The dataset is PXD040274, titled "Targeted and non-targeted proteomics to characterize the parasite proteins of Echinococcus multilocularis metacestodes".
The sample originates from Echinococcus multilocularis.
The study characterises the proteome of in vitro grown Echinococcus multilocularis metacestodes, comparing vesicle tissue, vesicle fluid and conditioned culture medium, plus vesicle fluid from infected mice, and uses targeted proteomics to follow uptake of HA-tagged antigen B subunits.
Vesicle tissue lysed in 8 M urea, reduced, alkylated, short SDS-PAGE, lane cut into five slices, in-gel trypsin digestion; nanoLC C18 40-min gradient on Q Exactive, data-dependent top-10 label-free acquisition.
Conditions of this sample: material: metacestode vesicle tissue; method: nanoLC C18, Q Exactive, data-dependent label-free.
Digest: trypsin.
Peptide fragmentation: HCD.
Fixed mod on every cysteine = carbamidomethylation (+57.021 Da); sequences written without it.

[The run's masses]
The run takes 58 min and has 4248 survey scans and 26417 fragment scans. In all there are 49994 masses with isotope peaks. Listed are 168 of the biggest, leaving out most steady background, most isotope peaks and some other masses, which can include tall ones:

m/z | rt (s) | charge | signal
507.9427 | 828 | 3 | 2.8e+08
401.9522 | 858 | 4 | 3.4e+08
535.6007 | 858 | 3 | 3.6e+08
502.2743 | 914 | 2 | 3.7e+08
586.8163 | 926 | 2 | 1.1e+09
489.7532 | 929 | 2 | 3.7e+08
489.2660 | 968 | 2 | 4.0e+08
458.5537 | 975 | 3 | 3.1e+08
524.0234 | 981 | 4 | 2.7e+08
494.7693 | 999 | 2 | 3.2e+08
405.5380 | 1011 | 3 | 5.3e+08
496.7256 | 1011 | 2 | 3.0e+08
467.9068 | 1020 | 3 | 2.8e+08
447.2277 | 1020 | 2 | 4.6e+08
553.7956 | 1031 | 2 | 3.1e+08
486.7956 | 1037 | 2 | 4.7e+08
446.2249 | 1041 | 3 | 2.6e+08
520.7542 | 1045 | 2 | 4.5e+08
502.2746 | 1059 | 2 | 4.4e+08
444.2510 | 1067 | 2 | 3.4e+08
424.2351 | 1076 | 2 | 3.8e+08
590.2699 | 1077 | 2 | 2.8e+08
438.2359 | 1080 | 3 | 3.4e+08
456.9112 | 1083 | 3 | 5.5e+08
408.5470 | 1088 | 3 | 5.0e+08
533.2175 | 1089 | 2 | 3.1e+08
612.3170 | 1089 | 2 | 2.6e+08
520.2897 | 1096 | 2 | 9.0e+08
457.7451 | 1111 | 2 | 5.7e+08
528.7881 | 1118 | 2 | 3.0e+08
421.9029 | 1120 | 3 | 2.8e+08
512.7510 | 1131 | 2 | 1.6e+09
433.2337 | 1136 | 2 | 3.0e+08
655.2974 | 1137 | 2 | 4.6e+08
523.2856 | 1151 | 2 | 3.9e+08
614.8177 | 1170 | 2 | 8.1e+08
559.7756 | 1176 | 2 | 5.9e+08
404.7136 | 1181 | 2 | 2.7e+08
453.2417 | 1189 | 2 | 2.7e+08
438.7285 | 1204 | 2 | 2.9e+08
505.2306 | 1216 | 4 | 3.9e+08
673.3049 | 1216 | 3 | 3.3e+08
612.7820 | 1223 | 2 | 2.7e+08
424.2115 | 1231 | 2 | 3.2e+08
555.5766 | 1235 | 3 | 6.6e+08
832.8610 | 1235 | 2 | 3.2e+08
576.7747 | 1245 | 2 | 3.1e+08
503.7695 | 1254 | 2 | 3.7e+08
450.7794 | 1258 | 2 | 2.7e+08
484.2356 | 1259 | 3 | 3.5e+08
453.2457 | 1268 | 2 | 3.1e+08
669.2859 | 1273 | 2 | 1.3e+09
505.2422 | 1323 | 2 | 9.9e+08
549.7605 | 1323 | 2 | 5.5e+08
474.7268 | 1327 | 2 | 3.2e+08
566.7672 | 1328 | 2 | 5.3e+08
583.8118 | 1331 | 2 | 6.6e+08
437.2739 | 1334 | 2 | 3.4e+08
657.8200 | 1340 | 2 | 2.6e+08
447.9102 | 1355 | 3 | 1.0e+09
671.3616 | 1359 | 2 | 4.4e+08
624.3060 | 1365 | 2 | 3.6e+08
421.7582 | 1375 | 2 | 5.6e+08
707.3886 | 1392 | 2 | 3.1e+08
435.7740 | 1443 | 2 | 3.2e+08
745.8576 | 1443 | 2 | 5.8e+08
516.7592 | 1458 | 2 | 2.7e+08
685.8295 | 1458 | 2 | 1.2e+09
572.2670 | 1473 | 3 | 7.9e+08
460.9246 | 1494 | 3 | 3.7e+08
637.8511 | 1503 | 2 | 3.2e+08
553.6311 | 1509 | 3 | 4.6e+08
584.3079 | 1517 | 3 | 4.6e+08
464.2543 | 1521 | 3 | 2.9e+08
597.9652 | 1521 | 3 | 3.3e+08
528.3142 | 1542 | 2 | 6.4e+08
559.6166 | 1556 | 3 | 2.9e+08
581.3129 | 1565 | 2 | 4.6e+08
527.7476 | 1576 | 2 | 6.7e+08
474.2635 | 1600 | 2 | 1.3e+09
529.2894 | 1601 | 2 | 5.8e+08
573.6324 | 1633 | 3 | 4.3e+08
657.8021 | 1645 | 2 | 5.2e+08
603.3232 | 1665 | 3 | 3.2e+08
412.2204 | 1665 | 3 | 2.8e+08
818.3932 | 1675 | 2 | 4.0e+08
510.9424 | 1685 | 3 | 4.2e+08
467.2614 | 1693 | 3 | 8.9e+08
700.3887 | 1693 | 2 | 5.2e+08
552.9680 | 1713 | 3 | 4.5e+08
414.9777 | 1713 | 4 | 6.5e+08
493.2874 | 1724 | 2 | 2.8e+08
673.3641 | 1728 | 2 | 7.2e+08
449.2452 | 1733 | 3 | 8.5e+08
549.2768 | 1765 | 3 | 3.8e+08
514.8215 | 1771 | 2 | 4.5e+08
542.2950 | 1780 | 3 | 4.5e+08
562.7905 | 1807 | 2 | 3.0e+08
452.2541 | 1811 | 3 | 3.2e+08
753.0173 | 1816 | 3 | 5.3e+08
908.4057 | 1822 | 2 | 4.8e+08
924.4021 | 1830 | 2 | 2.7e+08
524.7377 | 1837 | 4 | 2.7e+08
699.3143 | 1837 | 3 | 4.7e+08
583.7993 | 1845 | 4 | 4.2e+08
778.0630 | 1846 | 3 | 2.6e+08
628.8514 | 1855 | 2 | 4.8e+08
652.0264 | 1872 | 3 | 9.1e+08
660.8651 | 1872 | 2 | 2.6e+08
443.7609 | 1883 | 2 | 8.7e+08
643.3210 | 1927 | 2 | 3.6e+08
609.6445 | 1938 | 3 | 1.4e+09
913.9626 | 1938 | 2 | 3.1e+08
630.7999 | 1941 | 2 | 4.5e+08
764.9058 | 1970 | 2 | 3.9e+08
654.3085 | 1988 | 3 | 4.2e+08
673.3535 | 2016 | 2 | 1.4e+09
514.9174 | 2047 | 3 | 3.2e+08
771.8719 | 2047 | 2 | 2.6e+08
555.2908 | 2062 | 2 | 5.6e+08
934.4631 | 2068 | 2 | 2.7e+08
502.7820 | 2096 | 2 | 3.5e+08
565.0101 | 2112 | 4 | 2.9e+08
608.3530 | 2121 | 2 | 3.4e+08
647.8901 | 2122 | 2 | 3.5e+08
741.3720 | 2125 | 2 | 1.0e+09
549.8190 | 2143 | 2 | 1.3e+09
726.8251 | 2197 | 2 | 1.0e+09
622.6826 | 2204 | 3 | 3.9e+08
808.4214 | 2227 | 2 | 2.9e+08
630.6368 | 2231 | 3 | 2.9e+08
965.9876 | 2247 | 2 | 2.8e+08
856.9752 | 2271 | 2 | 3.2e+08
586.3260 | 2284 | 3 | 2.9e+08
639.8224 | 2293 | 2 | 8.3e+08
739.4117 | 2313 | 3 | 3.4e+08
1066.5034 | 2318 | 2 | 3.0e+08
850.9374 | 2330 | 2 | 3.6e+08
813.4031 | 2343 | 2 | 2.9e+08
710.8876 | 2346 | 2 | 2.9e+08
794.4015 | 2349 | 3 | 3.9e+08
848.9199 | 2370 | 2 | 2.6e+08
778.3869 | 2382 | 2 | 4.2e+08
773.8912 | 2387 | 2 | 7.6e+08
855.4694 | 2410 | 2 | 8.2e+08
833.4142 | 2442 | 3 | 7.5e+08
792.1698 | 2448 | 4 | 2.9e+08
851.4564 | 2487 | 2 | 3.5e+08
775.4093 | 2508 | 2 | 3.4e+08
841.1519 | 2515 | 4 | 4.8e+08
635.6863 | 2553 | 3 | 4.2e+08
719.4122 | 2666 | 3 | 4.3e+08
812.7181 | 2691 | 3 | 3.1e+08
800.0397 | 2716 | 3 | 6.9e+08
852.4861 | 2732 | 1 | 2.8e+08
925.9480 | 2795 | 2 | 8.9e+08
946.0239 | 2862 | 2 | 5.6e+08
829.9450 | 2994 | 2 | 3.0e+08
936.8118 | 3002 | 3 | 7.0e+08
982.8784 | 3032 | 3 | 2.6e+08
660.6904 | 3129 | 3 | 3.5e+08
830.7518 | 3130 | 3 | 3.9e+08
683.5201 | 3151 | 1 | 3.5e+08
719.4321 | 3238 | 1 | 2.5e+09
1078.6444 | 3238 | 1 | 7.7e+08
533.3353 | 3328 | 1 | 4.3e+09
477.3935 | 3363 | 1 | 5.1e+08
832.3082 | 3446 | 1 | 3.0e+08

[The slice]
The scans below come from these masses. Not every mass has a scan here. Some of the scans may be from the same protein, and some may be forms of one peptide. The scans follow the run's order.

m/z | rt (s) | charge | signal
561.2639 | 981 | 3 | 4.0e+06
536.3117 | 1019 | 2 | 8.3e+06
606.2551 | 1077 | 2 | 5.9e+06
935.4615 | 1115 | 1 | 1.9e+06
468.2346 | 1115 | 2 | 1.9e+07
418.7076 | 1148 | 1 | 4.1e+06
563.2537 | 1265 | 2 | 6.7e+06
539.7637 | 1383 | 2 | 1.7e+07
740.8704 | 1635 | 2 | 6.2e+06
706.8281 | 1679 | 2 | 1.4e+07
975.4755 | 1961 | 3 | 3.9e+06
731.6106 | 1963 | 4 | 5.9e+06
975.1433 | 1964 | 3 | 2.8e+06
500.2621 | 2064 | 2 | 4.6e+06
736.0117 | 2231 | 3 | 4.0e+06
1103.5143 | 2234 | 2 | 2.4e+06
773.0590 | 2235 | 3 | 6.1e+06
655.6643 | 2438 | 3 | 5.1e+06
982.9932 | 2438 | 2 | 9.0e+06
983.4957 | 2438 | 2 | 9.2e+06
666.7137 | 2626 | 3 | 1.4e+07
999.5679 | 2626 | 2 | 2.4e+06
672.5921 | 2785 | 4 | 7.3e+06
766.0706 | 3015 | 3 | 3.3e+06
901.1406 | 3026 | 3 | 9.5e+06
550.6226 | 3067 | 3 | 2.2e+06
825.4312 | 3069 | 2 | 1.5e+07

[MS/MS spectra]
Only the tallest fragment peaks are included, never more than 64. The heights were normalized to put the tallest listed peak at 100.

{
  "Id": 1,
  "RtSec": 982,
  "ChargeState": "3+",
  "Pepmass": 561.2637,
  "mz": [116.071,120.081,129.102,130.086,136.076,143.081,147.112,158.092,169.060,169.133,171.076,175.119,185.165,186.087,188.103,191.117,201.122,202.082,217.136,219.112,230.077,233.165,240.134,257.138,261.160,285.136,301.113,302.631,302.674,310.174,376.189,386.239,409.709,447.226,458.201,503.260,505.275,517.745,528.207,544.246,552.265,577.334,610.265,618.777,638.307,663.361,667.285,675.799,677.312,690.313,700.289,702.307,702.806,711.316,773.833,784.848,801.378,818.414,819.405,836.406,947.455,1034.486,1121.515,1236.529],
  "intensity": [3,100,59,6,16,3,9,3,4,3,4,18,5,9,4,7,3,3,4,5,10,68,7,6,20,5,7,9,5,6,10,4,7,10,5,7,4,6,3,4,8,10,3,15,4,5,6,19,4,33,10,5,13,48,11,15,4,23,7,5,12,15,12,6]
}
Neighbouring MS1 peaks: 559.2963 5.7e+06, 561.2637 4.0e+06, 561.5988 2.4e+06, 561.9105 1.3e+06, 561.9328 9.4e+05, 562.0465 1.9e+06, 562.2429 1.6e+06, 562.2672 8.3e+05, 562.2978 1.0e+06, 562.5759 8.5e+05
Peak annotations: [(120.081, "imm F"), (158.092, "y1-NH3"), (175.119, "y1"), (186.087, "internal-AN"), (191.117, "internal-FA-CO"), (202.082, "internal-SN"), (219.112, "internal-FA"), (230.077, "internal-ND"), (233.165, "a2"), (261.160, "b2"), (301.113, "internal-AND"), (376.189, "y3"), (409.709, "y7 2+"), (447.226, "y4"), (517.745, "y9 2+"), (544.246, "b5-NH3"), (552.265, "y10-H2O 2+"), (610.265, "y11-NH3 2+"), (618.777, "y11 2+"), (667.285, "y12-NH3 2+"), (675.799, "y12 2+"), (690.313, "y6"), (702.307, "y13-H2O 2+"), (702.806, "y13-NH3 2+"), (711.316, "y13 2+"), (784.848, "y14 2+"), (801.378, "y7-NH3"), (818.414, "y7"), (947.455, "y8"), (1034.486, "y9"), (1121.515, "b10"), (1236.529, "y11")]
Match: LFANDSSEKENASNR, 0.99
Protein: Septin (EmuJ_000552000, A0A068Y7B5)

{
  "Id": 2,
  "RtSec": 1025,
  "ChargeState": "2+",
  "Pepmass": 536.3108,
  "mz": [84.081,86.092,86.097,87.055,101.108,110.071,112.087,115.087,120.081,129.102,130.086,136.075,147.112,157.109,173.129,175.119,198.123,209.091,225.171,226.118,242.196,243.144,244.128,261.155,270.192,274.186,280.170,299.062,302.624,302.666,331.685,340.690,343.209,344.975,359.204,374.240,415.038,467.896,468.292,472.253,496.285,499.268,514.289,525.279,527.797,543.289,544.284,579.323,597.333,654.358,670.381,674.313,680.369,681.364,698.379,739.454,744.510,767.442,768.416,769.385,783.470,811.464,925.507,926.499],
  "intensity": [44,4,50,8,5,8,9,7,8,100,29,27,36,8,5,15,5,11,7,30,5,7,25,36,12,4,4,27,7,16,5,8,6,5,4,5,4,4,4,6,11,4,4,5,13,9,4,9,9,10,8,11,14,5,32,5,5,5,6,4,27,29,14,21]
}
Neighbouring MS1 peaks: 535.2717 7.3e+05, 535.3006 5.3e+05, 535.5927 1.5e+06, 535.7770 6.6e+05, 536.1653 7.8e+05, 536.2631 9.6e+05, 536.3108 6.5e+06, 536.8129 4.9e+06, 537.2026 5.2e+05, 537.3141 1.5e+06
Peak annotations: [(84.081, "imm K-NH3"), (86.097, "imm L/I"), (87.055, "imm N"), (101.108, "imm K"), (112.087, "imm R-NH3"), (129.102, "y1-H2O"), (130.086, "y1-NH3"), (147.112, "y1"), (242.196, "a2"), (243.144, "y2-H2O"), (244.128, "y2-NH3"), (261.155, "y2"), (270.192, "b2"), (340.690, "b6-H2O 2+"), (374.240, "y3"), (468.292, "a4"), (496.285, "b4"), (527.797, "prec-NH3 2+"), (579.323, "b5-H2O"), (597.333, "b5"), (670.381, "a6"), (680.369, "b6-H2O"), (698.379, "b6"), (783.470, "a7"), (811.464, "b7"), (925.507, "b8")]
Match: RIPETTLNK, 0.99
Protein: Vacuolar proton pump subunit B (EmuJ_001077900, A0A068YLI8)

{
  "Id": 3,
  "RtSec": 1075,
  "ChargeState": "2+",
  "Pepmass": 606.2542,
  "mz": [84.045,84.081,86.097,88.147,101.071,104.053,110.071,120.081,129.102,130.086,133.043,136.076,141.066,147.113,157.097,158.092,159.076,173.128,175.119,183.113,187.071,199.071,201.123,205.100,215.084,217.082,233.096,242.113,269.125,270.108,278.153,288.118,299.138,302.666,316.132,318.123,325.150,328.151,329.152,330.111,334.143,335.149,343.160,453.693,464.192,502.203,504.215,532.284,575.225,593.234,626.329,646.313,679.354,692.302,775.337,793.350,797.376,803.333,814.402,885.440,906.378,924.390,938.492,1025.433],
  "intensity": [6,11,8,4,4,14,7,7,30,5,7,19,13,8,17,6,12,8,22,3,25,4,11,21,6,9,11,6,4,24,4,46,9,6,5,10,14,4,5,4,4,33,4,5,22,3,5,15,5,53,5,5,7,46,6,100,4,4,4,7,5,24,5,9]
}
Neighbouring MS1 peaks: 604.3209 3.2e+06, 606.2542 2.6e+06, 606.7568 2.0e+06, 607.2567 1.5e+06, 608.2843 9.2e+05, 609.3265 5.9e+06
Peak annotations: [(84.045, "imm E-H2O"), (104.053, "imm M"), (133.043, "imm C(cam)"), (158.092, "y1-NH3"), (159.076, "a2"), (173.128, "internal-TV-CO"), (175.119, "y1"), (183.113, "internal-TV-H2O"), (187.071, "b2"), (199.071, "internal-DT-H2O"), (201.123, "internal-TV"), (205.100, "internal-TM-CO"), (215.084, "internal-TM-H2O"), (217.082, "internal-DT"), (233.096, "internal-TM"), (270.108, "b3-H2O"), (288.118, "b3"), (316.132, "internal-TMT-H2O"), (318.123, "y2-NH3"), (334.143, "internal-TMT"), (335.149, "y2"), (453.693, "y7-H2O 2+"), (464.192, "y3"), (504.215, "y8-H2O 2+"), (575.225, "y4-H2O"), (593.234, "y4"), (692.302, "y5"), (775.337, "y6-H2O"), (793.350, "y6"), (906.378, "y7-H2O"), (924.390, "y7"), (1025.433, "y8")]
Match: ADTMTVEECR, 0.99
Protein: Septin (EmuJ_000552000, A0A068Y7B5)

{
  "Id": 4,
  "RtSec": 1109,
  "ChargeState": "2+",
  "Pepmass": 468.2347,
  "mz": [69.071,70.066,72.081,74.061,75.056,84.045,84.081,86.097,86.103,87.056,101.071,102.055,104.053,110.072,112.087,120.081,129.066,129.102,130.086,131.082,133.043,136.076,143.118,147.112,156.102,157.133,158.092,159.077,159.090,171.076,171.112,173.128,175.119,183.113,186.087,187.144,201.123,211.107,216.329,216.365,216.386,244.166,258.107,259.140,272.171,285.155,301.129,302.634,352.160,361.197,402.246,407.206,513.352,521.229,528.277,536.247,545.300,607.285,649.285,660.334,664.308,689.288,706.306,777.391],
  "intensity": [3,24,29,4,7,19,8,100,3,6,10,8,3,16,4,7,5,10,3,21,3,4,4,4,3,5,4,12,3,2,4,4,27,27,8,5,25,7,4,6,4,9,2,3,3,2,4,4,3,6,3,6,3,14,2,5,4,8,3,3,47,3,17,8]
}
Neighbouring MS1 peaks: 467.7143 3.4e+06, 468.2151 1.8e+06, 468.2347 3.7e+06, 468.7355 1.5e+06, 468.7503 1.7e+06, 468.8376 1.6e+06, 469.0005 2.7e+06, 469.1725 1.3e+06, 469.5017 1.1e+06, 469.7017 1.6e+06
Peak annotations: [(74.061, "imm T"), (84.045, "imm E-H2O"), (86.097, "imm L/I"), (101.071, "internal-GA-CO"), (102.055, "imm E"), (104.053, "imm M"), (112.087, "imm R-NH3"), (129.066, "internal-GA"), (131.082, "a2"), (143.118, "internal-IG-CO"), (158.092, "y1-NH3"), (159.077, "b2"), (171.112, "internal-IG"), (175.119, "y1"), (244.166, "a3"), (258.107, "internal-GAE"), (259.140, "y2-NH3"), (407.206, "y3"), (536.247, "y4"), (607.285, "y5"), (664.308, "y6"), (777.391, "y7")]
Match: SAIGAEMTR, 0.99
Protein: Vacuolar proton pump subunit B (EmuJ_001077900, A0A068YLI8)

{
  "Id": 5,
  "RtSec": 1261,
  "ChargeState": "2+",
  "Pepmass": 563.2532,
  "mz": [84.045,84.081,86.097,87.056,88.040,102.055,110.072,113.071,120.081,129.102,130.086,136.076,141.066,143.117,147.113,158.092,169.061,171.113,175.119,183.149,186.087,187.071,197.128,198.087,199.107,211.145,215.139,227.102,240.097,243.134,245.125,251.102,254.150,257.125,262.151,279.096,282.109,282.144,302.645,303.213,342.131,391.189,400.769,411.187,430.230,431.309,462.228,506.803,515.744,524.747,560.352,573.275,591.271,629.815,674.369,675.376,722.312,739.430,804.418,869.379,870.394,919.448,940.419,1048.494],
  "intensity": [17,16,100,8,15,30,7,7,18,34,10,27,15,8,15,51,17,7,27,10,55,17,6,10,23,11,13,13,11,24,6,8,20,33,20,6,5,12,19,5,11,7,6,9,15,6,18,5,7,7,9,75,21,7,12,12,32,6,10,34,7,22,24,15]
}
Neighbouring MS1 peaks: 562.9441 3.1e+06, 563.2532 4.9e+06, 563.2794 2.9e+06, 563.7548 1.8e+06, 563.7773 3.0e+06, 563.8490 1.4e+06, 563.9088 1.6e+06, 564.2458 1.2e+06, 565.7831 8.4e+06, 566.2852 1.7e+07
Peak annotations: [(84.045, "imm E-H2O"), (87.056, "a1"), (102.055, "imm E"), (120.081, "imm F"), (158.092, "a2"), (169.061, "b2-NH3"), (175.119, "y1"), (186.087, "b2"), (240.097, "b3-NH3"), (245.125, "y2-NH3"), (257.125, "b3"), (262.151, "y2"), (391.189, "y3"), (462.228, "y4"), (591.271, "y5"), (722.312, "y6"), (869.379, "y7"), (940.419, "y8")]
Match: NAAFMEAESR, 0.99
Protein: Septin (EmuJ_000552000, A0A068Y7B5)
Probable co-eluting peptide: EGLELPEDEDEKKR (3+), giving b2 187.071, y2 303.213, y3 431.309, y4 560.352, y5 675.376, y6 804.418, y7 919.448, y8 1048.494

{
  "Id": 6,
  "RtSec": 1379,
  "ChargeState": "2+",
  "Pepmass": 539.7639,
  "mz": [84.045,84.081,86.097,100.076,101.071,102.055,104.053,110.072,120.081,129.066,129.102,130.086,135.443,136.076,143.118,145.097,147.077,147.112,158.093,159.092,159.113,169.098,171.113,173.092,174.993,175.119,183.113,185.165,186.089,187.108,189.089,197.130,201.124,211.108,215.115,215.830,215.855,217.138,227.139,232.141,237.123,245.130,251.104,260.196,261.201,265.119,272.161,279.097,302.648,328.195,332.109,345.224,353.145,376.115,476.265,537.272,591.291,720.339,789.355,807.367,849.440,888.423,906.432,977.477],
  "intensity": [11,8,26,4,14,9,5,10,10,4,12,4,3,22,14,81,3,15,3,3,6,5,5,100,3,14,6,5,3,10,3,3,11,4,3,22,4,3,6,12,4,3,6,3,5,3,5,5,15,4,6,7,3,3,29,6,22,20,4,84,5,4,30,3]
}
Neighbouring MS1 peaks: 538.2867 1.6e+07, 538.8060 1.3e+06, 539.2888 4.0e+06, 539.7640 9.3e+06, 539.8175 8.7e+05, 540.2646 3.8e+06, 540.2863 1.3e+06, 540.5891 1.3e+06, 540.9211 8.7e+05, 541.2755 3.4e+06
Peak annotations: [(84.045, "imm E-H2O"), (86.097, "imm L/I"), (102.055, "imm E"), (104.053, "imm M"), (143.118, "internal-AV-CO"), (145.097, "a2"), (158.093, "y1-NH3"), (159.113, "internal-VS-CO"), (169.098, "internal-VS-H2O"), (171.113, "internal-AV"), (173.092, "b2"), (175.119, "y1"), (187.108, "internal-VS"), (215.115, "y2-NH3"), (217.138, "internal-ML-CO"), (232.141, "y2"), (245.130, "internal-ML"), (272.161, "b3"), (328.195, "y3-NH3"), (332.109, "internal-SED"), (345.224, "y3"), (376.115, "internal-EDM"), (476.265, "y4"), (591.291, "y5"), (720.339, "y6"), (789.355, "y7-H2O"), (807.367, "y7"), (888.423, "y8-H2O"), (906.432, "y8"), (977.477, "y9")]
Match: TAVSEDMLGR, 0.99
Protein: Vacuolar proton pump subunit B (EmuJ_001077900, A0A068YLI8)

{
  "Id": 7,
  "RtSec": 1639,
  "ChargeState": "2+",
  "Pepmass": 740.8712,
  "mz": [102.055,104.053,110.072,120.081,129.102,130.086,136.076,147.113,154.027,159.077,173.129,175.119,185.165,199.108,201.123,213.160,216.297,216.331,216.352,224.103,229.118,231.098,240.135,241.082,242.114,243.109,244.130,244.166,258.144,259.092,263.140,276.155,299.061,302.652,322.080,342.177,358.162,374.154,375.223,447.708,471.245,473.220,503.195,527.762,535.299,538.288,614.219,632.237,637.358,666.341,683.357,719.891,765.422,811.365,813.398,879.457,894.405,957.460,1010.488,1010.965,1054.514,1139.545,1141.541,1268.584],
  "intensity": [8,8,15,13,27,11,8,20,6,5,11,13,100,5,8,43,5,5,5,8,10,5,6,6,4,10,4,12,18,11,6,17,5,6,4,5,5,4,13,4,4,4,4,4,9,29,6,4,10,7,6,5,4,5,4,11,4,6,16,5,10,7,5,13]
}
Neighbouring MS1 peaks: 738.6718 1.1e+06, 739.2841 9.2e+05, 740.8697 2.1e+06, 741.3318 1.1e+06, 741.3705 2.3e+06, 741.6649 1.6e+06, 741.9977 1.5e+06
Peak annotations: [(102.055, "imm E"), (104.053, "imm M"), (129.102, "y1-H2O"), (130.086, "y1-NH3"), (136.076, "imm Y"), (147.113, "y1"), (185.165, "a2"), (201.123, "internal-VE-CO"), (213.160, "b2"), (229.118, "internal-VE"), (231.098, "internal-EE-CO"), (241.082, "internal-EE-H2O"), (243.109, "internal-NQ"), (258.144, "y2-H2O"), (259.092, "internal-EE"), (263.140, "internal-VY"), (276.155, "y2"), (342.177, "internal-NQV"), (358.162, "internal-VEE"), (375.223, "y3"), (471.245, "b4"), (473.220, "internal-MNQV"), (503.195, "internal-EMNQ"), (538.288, "y4"), (637.358, "y5"), (765.422, "y6"), (879.457, "y7"), (1139.545, "y9"), (1268.584, "y10")]
Match: LVEEMNQVYVEK, 0.99
Protein: Septin (EmuJ_000552000, A0A068Y7B5)

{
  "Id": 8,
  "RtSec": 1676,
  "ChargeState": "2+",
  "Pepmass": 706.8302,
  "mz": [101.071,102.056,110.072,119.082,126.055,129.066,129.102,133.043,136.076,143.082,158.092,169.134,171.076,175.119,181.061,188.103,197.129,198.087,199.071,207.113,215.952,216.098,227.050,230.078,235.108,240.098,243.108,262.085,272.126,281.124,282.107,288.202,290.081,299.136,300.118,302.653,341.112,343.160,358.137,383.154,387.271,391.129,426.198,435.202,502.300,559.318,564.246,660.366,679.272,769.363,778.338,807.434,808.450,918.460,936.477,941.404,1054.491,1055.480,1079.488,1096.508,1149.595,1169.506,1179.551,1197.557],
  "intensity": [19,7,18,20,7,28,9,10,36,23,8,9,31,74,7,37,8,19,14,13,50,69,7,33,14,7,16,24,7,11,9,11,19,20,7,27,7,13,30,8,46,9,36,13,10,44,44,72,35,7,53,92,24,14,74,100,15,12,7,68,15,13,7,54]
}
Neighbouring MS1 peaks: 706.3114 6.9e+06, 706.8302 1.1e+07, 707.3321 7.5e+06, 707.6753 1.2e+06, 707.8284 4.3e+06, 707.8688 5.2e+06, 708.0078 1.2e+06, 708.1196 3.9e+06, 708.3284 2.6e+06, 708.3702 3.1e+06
Peak annotations: [(102.056, "imm E"), (133.043, "imm C(cam)"), (158.092, "y1-NH3"), (175.119, "y1"), (188.103, "a2"), (198.087, "b2-H2O"), (199.071, "b2-NH3"), (216.098, "b2"), (262.085, "internal-TC"), (272.126, "internal-GDV"), (288.202, "y2"), (290.081, "internal-CE"), (299.136, "b3-H2O"), (300.118, "b3-NH3"), (387.271, "y3"), (391.129, "internal-TCE"), (502.300, "y4"), (559.318, "y5"), (660.366, "y6"), (807.434, "y7"), (918.460, "y8-H2O"), (936.477, "y8"), (1079.488, "y9-NH3"), (1096.508, "y9"), (1179.551, "y10-H2O"), (1197.557, "y10")]
Match: NTTCEFTGDVLR, 0.99
Protein: Vacuolar proton pump subunit B (EmuJ_001077900, A0A068YLI8)
Probable co-eluting peptide: GANDLYVDEMER (2+), giving b2 129.066, b3 243.108, b4 358.137, y3 435.202, y4 564.246, y5 679.272, y6 778.338, y7 941.404, y8 1054.491, y9 1169.506

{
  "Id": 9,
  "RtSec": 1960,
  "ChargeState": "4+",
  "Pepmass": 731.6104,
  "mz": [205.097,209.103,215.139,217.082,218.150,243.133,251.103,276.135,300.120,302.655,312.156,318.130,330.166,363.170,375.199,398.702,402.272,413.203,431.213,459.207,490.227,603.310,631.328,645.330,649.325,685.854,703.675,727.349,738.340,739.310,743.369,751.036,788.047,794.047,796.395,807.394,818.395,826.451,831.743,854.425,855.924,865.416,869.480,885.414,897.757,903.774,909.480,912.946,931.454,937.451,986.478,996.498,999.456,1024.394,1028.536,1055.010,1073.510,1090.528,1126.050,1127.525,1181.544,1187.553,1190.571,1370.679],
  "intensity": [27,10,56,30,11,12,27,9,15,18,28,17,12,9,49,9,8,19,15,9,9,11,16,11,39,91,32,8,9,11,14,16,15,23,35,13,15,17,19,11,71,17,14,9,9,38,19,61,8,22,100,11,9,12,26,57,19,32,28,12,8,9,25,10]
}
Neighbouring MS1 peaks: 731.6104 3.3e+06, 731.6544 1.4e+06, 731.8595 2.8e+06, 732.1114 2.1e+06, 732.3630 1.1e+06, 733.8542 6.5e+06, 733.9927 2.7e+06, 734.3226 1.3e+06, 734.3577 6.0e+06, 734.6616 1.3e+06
Peak annotations: [(209.103, "internal-AH"), (215.139, "b2"), (217.082, "internal-TD"), (243.133, "internal-IE"), (300.120, "internal-TDT-H2O"), (312.156, "b3-H2O"), (318.130, "internal-TDT"), (330.166, "b3"), (375.199, "y3"), (413.203, "b4-H2O"), (431.213, "b4"), (459.207, "internal-DTIE"), (490.227, "y4"), (603.310, "y5"), (685.854, "y12 2+"), (703.675, "y18 3+"), (727.349, "y19 3+"), (743.369, "y13 2+"), (751.036, "y20 3+"), (794.047, "y21 3+"), (807.394, "y14 2+"), (818.395, "y7"), (831.743, "y22 3+"), (855.924, "y15 2+"), (865.416, "y23 3+"), (903.774, "y24 3+"), (912.946, "y16 2+"), (937.451, "y25 3+"), (986.478, "y17 2+"), (1028.536, "y9"), (1055.010, "y18 2+"), (1090.528, "y19 2+"), (1126.050, "y20 2+"), (1190.571, "y21 2+")]
Match: LTDTIEAAHFNPQDGREPLSQLDAER, 0.99
Protein: Septin (EmuJ_000552000, A0A068Y7B5)

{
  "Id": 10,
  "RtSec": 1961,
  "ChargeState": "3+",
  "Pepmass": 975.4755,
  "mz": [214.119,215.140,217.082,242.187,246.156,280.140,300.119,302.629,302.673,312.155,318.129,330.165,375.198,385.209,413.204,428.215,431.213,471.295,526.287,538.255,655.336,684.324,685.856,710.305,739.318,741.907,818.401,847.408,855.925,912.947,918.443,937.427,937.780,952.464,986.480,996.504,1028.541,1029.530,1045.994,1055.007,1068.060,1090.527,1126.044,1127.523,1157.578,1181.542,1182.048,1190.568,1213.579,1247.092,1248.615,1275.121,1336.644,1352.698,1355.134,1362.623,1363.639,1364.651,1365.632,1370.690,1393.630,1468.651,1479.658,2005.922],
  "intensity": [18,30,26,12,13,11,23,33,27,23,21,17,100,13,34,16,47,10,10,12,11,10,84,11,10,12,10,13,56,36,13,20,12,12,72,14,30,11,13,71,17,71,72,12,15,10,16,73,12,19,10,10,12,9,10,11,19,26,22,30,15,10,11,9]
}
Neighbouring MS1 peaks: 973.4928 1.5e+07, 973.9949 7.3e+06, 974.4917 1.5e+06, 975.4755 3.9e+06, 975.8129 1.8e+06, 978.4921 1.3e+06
Peak annotations: [(215.140, "b2"), (217.082, "internal-TD"), (280.140, "internal-AAH"), (300.119, "internal-TDT-H2O"), (312.155, "b3-H2O"), (318.129, "internal-TDT"), (330.165, "b3"), (375.198, "y3"), (385.209, "internal-IEAA"), (413.204, "b4-H2O"), (428.215, "internal-QLDA"), (431.213, "b4"), (526.287, "b5-H2O"), (655.336, "b6-H2O"), (685.856, "y12 2+"), (818.401, "y7"), (847.408, "y15-NH3 2+"), (855.925, "y15 2+"), (912.947, "y16 2+"), (952.464, "b9"), (986.480, "y17 2+"), (1028.541, "y9"), (1045.994, "y18-H2O 2+"), (1055.007, "y18 2+"), (1090.527, "y19 2+"), (1126.044, "y20 2+"), (1157.578, "y10"), (1181.542, "y21-H2O 2+"), (1182.048, "y21-NH3 2+"), (1190.568, "y21 2+"), (1213.579, "b11"), (1247.092, "y22 2+"), (1275.121, "b23 2+"), (1352.698, "y12-H2O"), (1355.134, "y24 2+"), (1370.690, "y12")]
Match: LTDTIEAAHFNPQDGREPLSQLDAER picked at isotope +1, 0.99
Protein: Septin (EmuJ_000552000, A0A068Y7B5)

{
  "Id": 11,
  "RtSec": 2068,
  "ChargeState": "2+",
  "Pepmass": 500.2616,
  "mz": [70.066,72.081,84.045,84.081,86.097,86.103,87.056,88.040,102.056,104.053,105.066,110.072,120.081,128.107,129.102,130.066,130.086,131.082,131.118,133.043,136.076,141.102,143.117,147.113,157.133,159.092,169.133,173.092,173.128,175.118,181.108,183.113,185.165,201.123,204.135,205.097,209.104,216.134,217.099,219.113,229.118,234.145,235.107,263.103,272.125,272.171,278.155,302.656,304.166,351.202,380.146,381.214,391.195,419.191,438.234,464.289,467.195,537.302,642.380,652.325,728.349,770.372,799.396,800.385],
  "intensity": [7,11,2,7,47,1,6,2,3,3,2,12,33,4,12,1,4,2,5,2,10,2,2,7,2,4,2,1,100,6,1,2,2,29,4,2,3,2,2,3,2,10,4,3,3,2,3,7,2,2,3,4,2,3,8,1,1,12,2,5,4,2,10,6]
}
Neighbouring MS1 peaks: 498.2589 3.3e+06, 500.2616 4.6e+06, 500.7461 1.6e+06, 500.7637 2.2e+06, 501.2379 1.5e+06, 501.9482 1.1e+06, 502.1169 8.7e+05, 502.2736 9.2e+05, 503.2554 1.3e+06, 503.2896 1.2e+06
Peak annotations: [(72.081, "imm V"), (84.081, "imm K-NH3"), (86.097, "imm L/I"), (88.040, "imm D"), (120.081, "imm F"), (129.102, "y1-H2O"), (130.086, "y1-NH3"), (147.113, "y1"), (173.128, "a2"), (183.113, "b2-H2O"), (201.123, "b2"), (205.097, "internal-GF"), (216.134, "y2-H2O"), (234.145, "y2"), (235.107, "internal-FS"), (263.103, "internal-FD"), (272.125, "internal-DVG"), (304.166, "internal-VGF"), (381.214, "y3"), (391.195, "y7-H2O 2+"), (419.191, "internal-FDVG"), (438.234, "y4"), (537.302, "y5"), (652.325, "y6"), (799.396, "y7")]
Match: SIFDVGFSK, 0.99
Protein: Septin (EmuJ_000552000, A0A068Y7B5)

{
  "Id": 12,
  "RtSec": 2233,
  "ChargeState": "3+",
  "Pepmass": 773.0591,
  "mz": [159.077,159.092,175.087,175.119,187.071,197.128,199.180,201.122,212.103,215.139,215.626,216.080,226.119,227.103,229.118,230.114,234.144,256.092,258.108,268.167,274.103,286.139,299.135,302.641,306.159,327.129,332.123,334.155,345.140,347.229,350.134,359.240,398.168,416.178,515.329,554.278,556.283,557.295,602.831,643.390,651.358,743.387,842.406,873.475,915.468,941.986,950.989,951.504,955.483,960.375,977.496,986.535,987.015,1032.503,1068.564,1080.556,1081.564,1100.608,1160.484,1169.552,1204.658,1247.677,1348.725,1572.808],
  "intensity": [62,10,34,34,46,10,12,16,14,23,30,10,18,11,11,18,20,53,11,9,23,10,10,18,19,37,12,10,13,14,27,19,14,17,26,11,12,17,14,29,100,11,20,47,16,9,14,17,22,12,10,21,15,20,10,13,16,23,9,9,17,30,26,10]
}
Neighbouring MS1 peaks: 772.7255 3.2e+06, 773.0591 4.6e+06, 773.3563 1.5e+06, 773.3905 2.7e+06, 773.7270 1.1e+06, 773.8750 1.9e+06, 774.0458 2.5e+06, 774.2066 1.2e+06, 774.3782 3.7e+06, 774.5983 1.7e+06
Peak annotations: [(159.077, "a2"), (175.119, "y1"), (187.071, "b2"), (197.128, "internal-LT-H2O"), (212.103, "internal-ASA-H2O"), (215.139, "internal-LT"), (230.114, "internal-ASA"), (256.092, "b3-H2O"), (258.108, "internal-EQ"), (274.103, "b3"), (327.129, "b4-H2O"), (345.140, "b4"), (359.240, "y3"), (398.168, "b5-H2O"), (416.178, "b5"), (515.329, "y5"), (643.390, "y6"), (743.387, "y13 2+"), (873.475, "y8"), (915.468, "y17 2+"), (941.986, "y18-H2O 2+"), (950.989, "y18 2+"), (977.496, "y19-H2O 2+"), (1100.608, "y10"), (1247.677, "y11"), (1348.725, "y12"), (1572.808, "y14")]
Match: DASAAASVASHTFNLTEQGVALR picked at isotope +1, 0.99
Protein: Septin (EmuJ_000552000, A0A068Y7B5)

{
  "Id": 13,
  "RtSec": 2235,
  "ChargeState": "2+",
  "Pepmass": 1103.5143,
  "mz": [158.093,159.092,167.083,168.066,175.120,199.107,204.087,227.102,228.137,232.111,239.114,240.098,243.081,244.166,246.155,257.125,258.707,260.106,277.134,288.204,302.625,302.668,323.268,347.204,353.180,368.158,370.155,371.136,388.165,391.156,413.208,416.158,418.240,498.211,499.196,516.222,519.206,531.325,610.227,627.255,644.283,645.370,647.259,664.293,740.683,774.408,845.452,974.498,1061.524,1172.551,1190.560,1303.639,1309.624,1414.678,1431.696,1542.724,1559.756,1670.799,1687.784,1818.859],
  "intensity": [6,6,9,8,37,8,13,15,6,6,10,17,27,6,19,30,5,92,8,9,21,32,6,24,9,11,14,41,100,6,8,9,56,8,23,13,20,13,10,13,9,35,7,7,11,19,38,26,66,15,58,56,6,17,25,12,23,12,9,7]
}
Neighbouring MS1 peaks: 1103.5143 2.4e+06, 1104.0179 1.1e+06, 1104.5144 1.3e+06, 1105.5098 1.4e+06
Peak annotations: [(158.093, "y1-NH3"), (175.120, "y1"), (232.111, "a2"), (243.081, "b2-NH3"), (246.155, "y2"), (257.125, "internal-QQ"), (260.106, "b2"), (347.204, "y3"), (370.155, "b3-H2O"), (371.136, "b3-NH3"), (388.165, "b3"), (418.240, "y4"), (516.222, "internal-QQMQ"), (519.206, "b4"), (531.325, "y5"), (645.370, "y6"), (647.259, "b5"), (774.408, "y7"), (845.452, "y8"), (974.498, "y9"), (1061.524, "y10"), (1172.551, "y11-H2O"), (1190.560, "y11"), (1303.639, "y12"), (1414.678, "y13-NH3"), (1431.696, "y13"), (1542.724, "y14-NH3"), (1559.756, "y14"), (1670.799, "y15-NH3"), (1818.859, "y16")]
Match: MQQMQQQLESEAENIATAR, 0.99
Protein: Septin (EmuJ_000552000, A0A068Y7B5)

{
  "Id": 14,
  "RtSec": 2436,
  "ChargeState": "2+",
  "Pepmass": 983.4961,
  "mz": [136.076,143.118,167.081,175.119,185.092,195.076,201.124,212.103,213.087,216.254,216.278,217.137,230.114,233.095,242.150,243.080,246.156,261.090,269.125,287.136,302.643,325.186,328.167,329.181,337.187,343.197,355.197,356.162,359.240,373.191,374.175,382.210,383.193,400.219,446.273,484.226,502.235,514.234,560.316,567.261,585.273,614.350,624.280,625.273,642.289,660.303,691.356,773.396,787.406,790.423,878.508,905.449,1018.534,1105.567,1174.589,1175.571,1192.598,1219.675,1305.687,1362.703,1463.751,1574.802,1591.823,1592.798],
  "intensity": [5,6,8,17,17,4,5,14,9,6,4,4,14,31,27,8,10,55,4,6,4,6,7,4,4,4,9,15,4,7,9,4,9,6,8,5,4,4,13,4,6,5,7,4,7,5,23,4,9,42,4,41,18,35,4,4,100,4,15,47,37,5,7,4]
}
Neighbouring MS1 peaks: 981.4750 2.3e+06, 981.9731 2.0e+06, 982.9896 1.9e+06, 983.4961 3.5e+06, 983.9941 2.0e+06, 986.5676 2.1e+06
Peak annotations: [(175.119, "y1"), (201.124, "internal-IS"), (212.103, "internal-QT-H2O"), (230.114, "internal-QT"), (233.095, "a2"), (242.150, "internal-IQ"), (243.080, "b2-H2O"), (246.156, "y2"), (261.090, "b2"), (269.125, "internal-QTG-H2O"), (287.136, "internal-QTG"), (325.186, "internal-IQT-H2O"), (343.197, "internal-IQT"), (356.162, "b3-H2O"), (359.240, "y3"), (373.191, "internal-MIQ"), (374.175, "b3"), (400.219, "internal-IQTG"), (446.273, "y4"), (484.226, "b4-H2O"), (502.235, "b4"), (560.316, "y5"), (585.273, "b5-H2O"), (642.289, "b6-H2O"), (660.303, "b6"), (691.356, "y6"), (787.406, "y15-H2O 2+"), (790.423, "y7"), (905.449, "y8"), (1018.534, "y9"), (1105.567, "y10"), (1174.589, "y11-H2O"), (1175.571, "b11"), (1192.598, "y11"), (1305.687, "y12"), (1362.703, "y13"), (1463.751, "y14"), (1591.823, "y15")]
Match: EMIQTGISSIDVMNSIAR picked at isotope +1, 0.99
Protein: Vacuolar proton pump subunit B (EmuJ_001077900, A0A068YLI8)

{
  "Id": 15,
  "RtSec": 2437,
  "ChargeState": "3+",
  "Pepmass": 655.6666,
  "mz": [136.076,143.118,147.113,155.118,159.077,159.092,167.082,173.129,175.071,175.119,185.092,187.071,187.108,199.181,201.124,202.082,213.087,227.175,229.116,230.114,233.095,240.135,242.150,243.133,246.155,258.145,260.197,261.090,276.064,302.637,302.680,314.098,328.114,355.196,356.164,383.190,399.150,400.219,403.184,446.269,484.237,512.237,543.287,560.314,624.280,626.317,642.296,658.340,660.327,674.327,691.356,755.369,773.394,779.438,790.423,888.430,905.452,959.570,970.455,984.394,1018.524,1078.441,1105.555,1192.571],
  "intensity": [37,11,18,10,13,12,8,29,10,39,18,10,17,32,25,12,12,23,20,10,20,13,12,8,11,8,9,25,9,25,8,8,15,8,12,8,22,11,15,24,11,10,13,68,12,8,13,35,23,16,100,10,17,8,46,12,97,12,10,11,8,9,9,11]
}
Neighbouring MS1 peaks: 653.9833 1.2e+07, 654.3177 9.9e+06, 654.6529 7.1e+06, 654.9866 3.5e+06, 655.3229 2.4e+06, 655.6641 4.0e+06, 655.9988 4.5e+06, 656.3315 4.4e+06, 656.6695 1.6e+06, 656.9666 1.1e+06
Peak annotations: [(159.077, "internal-TG"), (173.129, "internal-IS-CO"), (175.071, "internal-SS"), (175.119, "y1"), (201.124, "internal-IS"), (202.082, "internal-NS"), (229.116, "internal-ID"), (230.114, "internal-QT"), (233.095, "a2"), (240.135, "internal-GIS-H2O"), (242.150, "internal-IQ"), (246.155, "y2"), (258.145, "internal-GIS"), (261.090, "b2"), (356.164, "b3-H2O"), (400.219, "internal-IQTG"), (403.184, "internal-SSID"), (446.269, "y4"), (543.287, "y5-NH3"), (560.314, "y5"), (642.296, "b6-H2O"), (674.327, "y6-NH3"), (691.356, "y6"), (755.369, "b7-H2O"), (773.394, "b7"), (790.423, "y7"), (888.430, "y8-NH3"), (905.452, "y8"), (1018.524, "y9"), (1105.555, "y10")]
Match: EMIQTGISSIDVMNSIAR, 0.99
Protein: Vacuolar proton pump subunit B (EmuJ_001077900, A0A068YLI8)

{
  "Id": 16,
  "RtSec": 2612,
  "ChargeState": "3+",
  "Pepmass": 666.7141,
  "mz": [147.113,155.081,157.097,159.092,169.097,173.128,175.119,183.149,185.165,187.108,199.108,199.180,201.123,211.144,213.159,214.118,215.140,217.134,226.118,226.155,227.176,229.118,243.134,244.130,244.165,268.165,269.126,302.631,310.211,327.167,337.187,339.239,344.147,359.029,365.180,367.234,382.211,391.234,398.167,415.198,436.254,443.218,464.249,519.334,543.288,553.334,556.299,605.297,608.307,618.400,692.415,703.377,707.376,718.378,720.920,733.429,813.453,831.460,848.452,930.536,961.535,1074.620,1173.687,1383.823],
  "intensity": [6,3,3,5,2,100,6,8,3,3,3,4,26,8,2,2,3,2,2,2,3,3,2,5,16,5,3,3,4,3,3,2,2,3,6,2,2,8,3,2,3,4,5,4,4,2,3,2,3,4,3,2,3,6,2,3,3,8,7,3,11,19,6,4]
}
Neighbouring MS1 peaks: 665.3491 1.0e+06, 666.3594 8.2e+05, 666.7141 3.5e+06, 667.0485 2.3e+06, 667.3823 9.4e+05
Peak annotations: [(147.113, "y1"), (155.081, "internal-GP"), (157.097, "internal-GV"), (169.097, "internal-VS-H2O"), (173.128, "a2"), (183.149, "internal-PL-CO"), (185.165, "internal-LV-CO"), (187.108, "internal-VS"), (199.180, "internal-IL-CO"), (201.123, "b2"), (211.144, "internal-PL"), (213.159, "internal-LV"), (214.118, "internal-VN"), (226.118, "internal-VSG-H2O"), (226.155, "y2-H2O"), (227.176, "internal-IL"), (229.118, "internal-LD"), (244.130, "internal-VSG"), (244.165, "y2"), (268.165, "internal-GPL"), (269.126, "internal-NGP"), (310.211, "internal-PLV"), (327.167, "b4-H2O"), (344.147, "internal-LDD"), (367.234, "internal-GPLV"), (382.211, "internal-NGPL"), (391.234, "y3"), (519.334, "y4"), (618.400, "y5"), (692.415, "y12 2+"), (720.920, "y13 2+"), (733.429, "y6"), (848.452, "y7"), (961.535, "y8"), (1074.620, "y9"), (1173.687, "y10"), (1383.823, "y12")]
Match: TVSGVNGPLVILDDVKFPK, 0.99
Protein: Vacuolar proton pump subunit B (EmuJ_001077900, A0A068YLI8)

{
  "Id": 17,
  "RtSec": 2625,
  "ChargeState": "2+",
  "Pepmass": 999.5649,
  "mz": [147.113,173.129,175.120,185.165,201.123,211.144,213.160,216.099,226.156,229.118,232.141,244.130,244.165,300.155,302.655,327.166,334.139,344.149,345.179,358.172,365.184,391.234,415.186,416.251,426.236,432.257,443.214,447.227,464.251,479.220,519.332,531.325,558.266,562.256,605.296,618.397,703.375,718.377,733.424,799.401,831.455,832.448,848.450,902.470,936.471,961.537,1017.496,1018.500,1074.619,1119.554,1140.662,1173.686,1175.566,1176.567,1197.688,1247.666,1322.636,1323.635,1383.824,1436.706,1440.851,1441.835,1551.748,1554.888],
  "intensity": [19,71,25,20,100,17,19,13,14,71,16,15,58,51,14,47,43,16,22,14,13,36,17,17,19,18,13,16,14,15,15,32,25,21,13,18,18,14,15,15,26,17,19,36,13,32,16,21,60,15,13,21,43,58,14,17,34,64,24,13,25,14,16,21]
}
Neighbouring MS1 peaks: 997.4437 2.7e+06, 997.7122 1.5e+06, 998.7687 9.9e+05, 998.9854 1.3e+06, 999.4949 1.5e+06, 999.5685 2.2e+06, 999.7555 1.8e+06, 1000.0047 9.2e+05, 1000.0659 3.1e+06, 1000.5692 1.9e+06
The same neutral mass as scan 16, at another charge and at about the same time. Shared peaks include that scan's y4, y5, y6, y7, y8, y9, y10 and y12.
Peak annotations: [(147.113, "y1"), (173.129, "a2"), (201.123, "b2"), (226.156, "y2-H2O"), (244.130, "internal-VSG"), (244.165, "y2"), (327.166, "b4-H2O"), (345.179, "b4"), (358.172, "internal-SGVN"), (391.234, "y3"), (426.236, "b5-H2O"), (443.214, "internal-LDDV"), (519.332, "y4"), (618.397, "y5"), (733.424, "y6"), (848.450, "y7"), (961.537, "y8"), (1074.619, "y9"), (1173.686, "y10"), (1383.824, "y12"), (1440.851, "y13"), (1554.888, "y14")]
Match: TVSGVNGPLVILDDVKFPK, 0.99
Protein: Vacuolar proton pump subunit B (EmuJ_001077900, A0A068YLI8)

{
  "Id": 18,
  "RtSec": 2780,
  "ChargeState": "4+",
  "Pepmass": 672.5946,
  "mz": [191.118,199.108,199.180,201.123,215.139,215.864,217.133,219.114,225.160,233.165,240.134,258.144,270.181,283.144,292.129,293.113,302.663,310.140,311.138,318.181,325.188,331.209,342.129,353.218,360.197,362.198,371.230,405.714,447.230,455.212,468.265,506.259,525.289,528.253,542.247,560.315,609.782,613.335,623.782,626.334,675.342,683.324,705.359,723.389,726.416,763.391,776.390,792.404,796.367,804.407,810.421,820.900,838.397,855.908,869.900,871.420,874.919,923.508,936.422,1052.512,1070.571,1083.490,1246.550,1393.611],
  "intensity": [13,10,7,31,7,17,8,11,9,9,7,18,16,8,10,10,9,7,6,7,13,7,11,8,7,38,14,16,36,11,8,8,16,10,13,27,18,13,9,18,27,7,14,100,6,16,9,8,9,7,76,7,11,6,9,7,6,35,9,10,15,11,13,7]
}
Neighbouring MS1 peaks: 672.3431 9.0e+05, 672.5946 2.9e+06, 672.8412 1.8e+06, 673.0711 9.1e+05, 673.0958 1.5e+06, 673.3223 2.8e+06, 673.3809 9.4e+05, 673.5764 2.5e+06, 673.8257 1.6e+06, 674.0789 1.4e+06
Peak annotations: [(199.108, "internal-TP"), (201.123, "internal-VT"), (240.134, "internal-GVT-H2O"), (258.144, "internal-GVT"), (270.181, "b3"), (283.144, "internal-FY-CO"), (311.138, "internal-FY"), (331.209, "y3"), (342.129, "internal-PED"), (353.218, "b4-H2O"), (362.198, "y7 2+"), (371.230, "b4"), (405.714, "y8 2+"), (455.212, "internal-PEDL"), (468.265, "y4"), (525.289, "y5"), (626.334, "y6"), (705.359, "internal-PEDLIH"), (723.389, "y7"), (792.404, "y8-H2O"), (810.421, "y8"), (874.919, "y15 2+"), (923.508, "y9"), (1070.571, "y10")]
Match: LGVTPEDLIHACFYFLSPTGHGVR picked at isotope +1, 0.90
Protein: Septin (EmuJ_000552000, A0A068Y7B5)

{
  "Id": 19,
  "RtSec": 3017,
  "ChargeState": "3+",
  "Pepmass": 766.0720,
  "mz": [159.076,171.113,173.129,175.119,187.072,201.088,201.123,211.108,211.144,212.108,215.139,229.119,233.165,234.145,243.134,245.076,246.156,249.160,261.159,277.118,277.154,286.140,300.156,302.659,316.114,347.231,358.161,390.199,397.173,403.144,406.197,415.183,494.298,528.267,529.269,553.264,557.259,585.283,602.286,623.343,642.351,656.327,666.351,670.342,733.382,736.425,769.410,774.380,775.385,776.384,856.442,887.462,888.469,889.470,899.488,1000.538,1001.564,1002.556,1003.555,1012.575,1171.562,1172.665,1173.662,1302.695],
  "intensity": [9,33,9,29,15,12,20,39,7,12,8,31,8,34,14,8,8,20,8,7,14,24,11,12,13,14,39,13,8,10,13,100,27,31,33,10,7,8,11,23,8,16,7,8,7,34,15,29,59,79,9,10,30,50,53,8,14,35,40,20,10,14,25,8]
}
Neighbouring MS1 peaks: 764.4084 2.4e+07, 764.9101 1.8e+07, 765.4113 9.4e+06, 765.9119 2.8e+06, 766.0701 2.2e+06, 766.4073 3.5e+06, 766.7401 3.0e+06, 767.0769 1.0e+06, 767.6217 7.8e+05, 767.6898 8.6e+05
Peak annotations: [(171.113, "b2"), (234.145, "y2"), (286.140, "internal-VGE"), (316.114, "internal-GEE"), (347.231, "y3"), (358.161, "internal-EDL"), (390.199, "internal-LEF"), (403.144, "internal-SAED"), (406.197, "internal-YLE"), (415.183, "internal-VGEE"), (494.298, "y4"), (553.264, "internal-YLEF"), (585.283, "b6"), (623.343, "y5"), (656.327, "b7"), (736.425, "y6"), (769.410, "b8"), (856.442, "b9"), (899.488, "y7"), (1012.575, "y8")]
Match: AVVGEEALSAEDLLYLEFLSK, 0.99
Protein: Vacuolar proton pump subunit B (EmuJ_001077900, A0A068YLI8)

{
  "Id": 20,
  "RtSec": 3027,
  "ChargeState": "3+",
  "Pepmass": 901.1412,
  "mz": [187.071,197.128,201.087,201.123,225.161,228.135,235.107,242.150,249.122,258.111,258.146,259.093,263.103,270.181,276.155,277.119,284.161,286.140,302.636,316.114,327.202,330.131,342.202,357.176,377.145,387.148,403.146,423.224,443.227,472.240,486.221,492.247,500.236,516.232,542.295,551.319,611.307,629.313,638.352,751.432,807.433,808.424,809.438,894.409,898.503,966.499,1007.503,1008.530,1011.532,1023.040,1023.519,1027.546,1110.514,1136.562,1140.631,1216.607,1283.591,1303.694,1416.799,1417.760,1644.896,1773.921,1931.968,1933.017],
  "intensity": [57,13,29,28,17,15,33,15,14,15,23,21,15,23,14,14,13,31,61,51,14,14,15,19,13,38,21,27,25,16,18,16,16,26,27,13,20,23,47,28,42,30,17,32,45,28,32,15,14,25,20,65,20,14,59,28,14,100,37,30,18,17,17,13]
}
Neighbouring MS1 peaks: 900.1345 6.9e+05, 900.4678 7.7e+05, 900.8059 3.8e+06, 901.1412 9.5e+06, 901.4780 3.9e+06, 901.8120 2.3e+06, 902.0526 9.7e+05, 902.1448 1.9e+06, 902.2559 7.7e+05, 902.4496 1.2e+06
Peak annotations: [(258.146, "y2-H2O"), (270.181, "b3"), (276.155, "y2"), (286.140, "internal-VGE"), (316.114, "internal-GEE"), (327.202, "b4"), (330.131, "internal-EEA"), (342.202, "internal-DLL"), (387.148, "internal-GEEA"), (403.146, "internal-SAED"), (423.224, "y3"), (492.247, "internal-SKFE"), (551.319, "y4"), (638.352, "y5"), (751.432, "y6"), (898.503, "y7"), (966.499, "y16 2+"), (1023.040, "y17 2+"), (1027.546, "y8"), (1140.631, "y9"), (1303.694, "y10"), (1644.896, "y13"), (1773.921, "y14")]
Match: AVVGEEALSAEDLLYLEFLSKFEK picked at isotope +1, 0.99
Protein: Vacuolar proton pump subunit B (EmuJ_001077900, A0A068YLI8)

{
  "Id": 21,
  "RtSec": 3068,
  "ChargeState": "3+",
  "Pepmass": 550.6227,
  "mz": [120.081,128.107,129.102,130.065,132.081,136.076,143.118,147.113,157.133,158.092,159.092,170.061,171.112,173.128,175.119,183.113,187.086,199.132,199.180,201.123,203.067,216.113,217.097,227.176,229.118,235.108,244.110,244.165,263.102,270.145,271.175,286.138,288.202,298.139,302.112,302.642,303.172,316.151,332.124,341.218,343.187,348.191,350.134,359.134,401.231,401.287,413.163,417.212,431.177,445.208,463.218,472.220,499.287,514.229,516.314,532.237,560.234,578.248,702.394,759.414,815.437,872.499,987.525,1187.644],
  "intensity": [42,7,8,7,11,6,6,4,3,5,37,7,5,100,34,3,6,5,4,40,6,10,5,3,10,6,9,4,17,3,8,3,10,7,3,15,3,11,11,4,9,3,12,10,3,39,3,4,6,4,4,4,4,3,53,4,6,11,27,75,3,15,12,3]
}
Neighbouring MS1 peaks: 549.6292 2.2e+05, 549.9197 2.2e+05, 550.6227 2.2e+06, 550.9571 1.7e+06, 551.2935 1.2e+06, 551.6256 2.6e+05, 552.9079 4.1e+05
Peak annotations: [(120.081, "imm F"), (143.118, "internal-IG-CO"), (158.092, "y1-NH3"), (159.092, "imm W"), (171.112, "internal-IG"), (173.128, "a2"), (175.119, "y1"), (183.113, "b2-H2O"), (199.180, "internal-LL-CO"), (201.123, "b2"), (203.067, "internal-DS"), (216.113, "internal-GW-CO"), (227.176, "internal-LL"), (229.118, "internal-LD"), (235.108, "internal-FD-CO"), (244.110, "internal-GW"), (263.102, "internal-FD"), (271.175, "y2-NH3"), (286.138, "internal-DIG"), (288.202, "y2"), (298.139, "internal-DSL-H2O"), (302.112, "internal-WD"), (316.151, "internal-DSL"), (332.124, "internal-FDS-H2O"), (343.187, "y5-NH3 2+"), (348.191, "b3"), (350.134, "internal-FDS"), (359.134, "internal-GWD"), (401.287, "y3"), (431.177, "internal-DSLD"), (445.208, "b4-H2O"), (463.218, "b4"), (472.220, "internal-DIGW"), (499.287, "y4-NH3"), (516.314, "y4"), (532.237, "b5-H2O"), (702.394, "y5"), (759.414, "y6"), (872.499, "y7"), (987.525, "y8"), (1187.644, "y10")]
Match: SIFDSLDIGWDLLR, 0.99
Protein: Vacuolar proton pump subunit B (EmuJ_001077900, A0A068YLI8)

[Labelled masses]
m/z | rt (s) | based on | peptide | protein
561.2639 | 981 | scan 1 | LFANDSSEKENASNR | Septin (A0A068Y7B5)
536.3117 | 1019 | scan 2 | RIPETTLNK | Vacuolar proton pump subunit B (A0A068YLI8)
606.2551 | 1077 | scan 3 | ADTMTVEECR | Septin (A0A068Y7B5)
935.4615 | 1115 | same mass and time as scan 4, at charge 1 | SAIGAEMTR | Vacuolar proton pump subunit B (A0A068YLI8)
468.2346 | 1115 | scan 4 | SAIGAEMTR | Vacuolar proton pump subunit B (A0A068YLI8)
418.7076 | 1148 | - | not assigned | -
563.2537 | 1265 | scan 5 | NAAFMEAESR | Septin (A0A068Y7B5)
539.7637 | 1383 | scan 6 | TAVSEDMLGR | Vacuolar proton pump subunit B (A0A068YLI8)
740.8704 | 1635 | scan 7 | LVEEMNQVYVEK | Septin (A0A068Y7B5)
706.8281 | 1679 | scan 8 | NTTCEFTGDVLR | Vacuolar proton pump subunit B (A0A068YLI8)
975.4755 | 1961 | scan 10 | LTDTIEAAHFNPQDGREPLSQLDAER picked at isotope +1 | Septin (A0A068Y7B5)
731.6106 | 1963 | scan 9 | LTDTIEAAHFNPQDGREPLSQLDAER | Septin (A0A068Y7B5)
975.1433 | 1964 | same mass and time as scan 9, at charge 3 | LTDTIEAAHFNPQDGREPLSQLDAER | Septin (A0A068Y7B5)
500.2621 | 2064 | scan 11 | SIFDVGFSK | Septin (A0A068Y7B5)
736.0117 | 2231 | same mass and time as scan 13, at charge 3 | MQQMQQQLESEAENIATAR | Septin (A0A068Y7B5)
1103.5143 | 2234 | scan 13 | MQQMQQQLESEAENIATAR | Septin (A0A068Y7B5)
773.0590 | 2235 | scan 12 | DASAAASVASHTFNLTEQGVALR picked at isotope +1 | Septin (A0A068Y7B5)
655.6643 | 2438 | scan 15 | EMIQTGISSIDVMNSIAR | Vacuolar proton pump subunit B (A0A068YLI8)
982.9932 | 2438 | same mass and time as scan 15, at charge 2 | EMIQTGISSIDVMNSIAR | Vacuolar proton pump subunit B (A0A068YLI8)
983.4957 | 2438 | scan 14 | EMIQTGISSIDVMNSIAR picked at isotope +1 | Vacuolar proton pump subunit B (A0A068YLI8)
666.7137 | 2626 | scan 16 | TVSGVNGPLVILDDVKFPK | Vacuolar proton pump subunit B (A0A068YLI8)
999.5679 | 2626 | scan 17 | TVSGVNGPLVILDDVKFPK | Vacuolar proton pump subunit B (A0A068YLI8)
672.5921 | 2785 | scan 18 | LGVTPEDLIHACFYFLSPTGHGVR picked at isotope +1 | Septin (A0A068Y7B5)
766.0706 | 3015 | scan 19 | AVVGEEALSAEDLLYLEFLSK | Vacuolar proton pump subunit B (A0A068YLI8)
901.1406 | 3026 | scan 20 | AVVGEEALSAEDLLYLEFLSKFEK picked at isotope +1 | Vacuolar proton pump subunit B (A0A068YLI8)
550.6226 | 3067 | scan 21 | SIFDSLDIGWDLLR | Vacuolar proton pump subunit B (A0A068YLI8)
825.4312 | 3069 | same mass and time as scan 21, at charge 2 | SIFDSLDIGWDLLR | Vacuolar proton pump subunit B (A0A068YLI8)

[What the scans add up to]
- Scans 1, 3, 5, 7, 9, 10, 11, 12, 13 and 18: 9 peptides of Septin (EmuJ_000552000, A0A068Y7B5). These scans cover residues 45-59, 75-83, 138-160, 190-199, 216-239, 262-271, 392-417, 427-438 and 457-475 of its 514 residues.
- Scans 2, 4, 6, 8, 14, 15, 16, 17, 19, 20 and 21: 9 peptides of Vacuolar proton pump subunit B (EmuJ_001077900, A0A068YLI8). These scans cover residues 38-56, 98-119, 157-174, 394-402, 427-450, 462-475 and 484-492 of its 502 residues.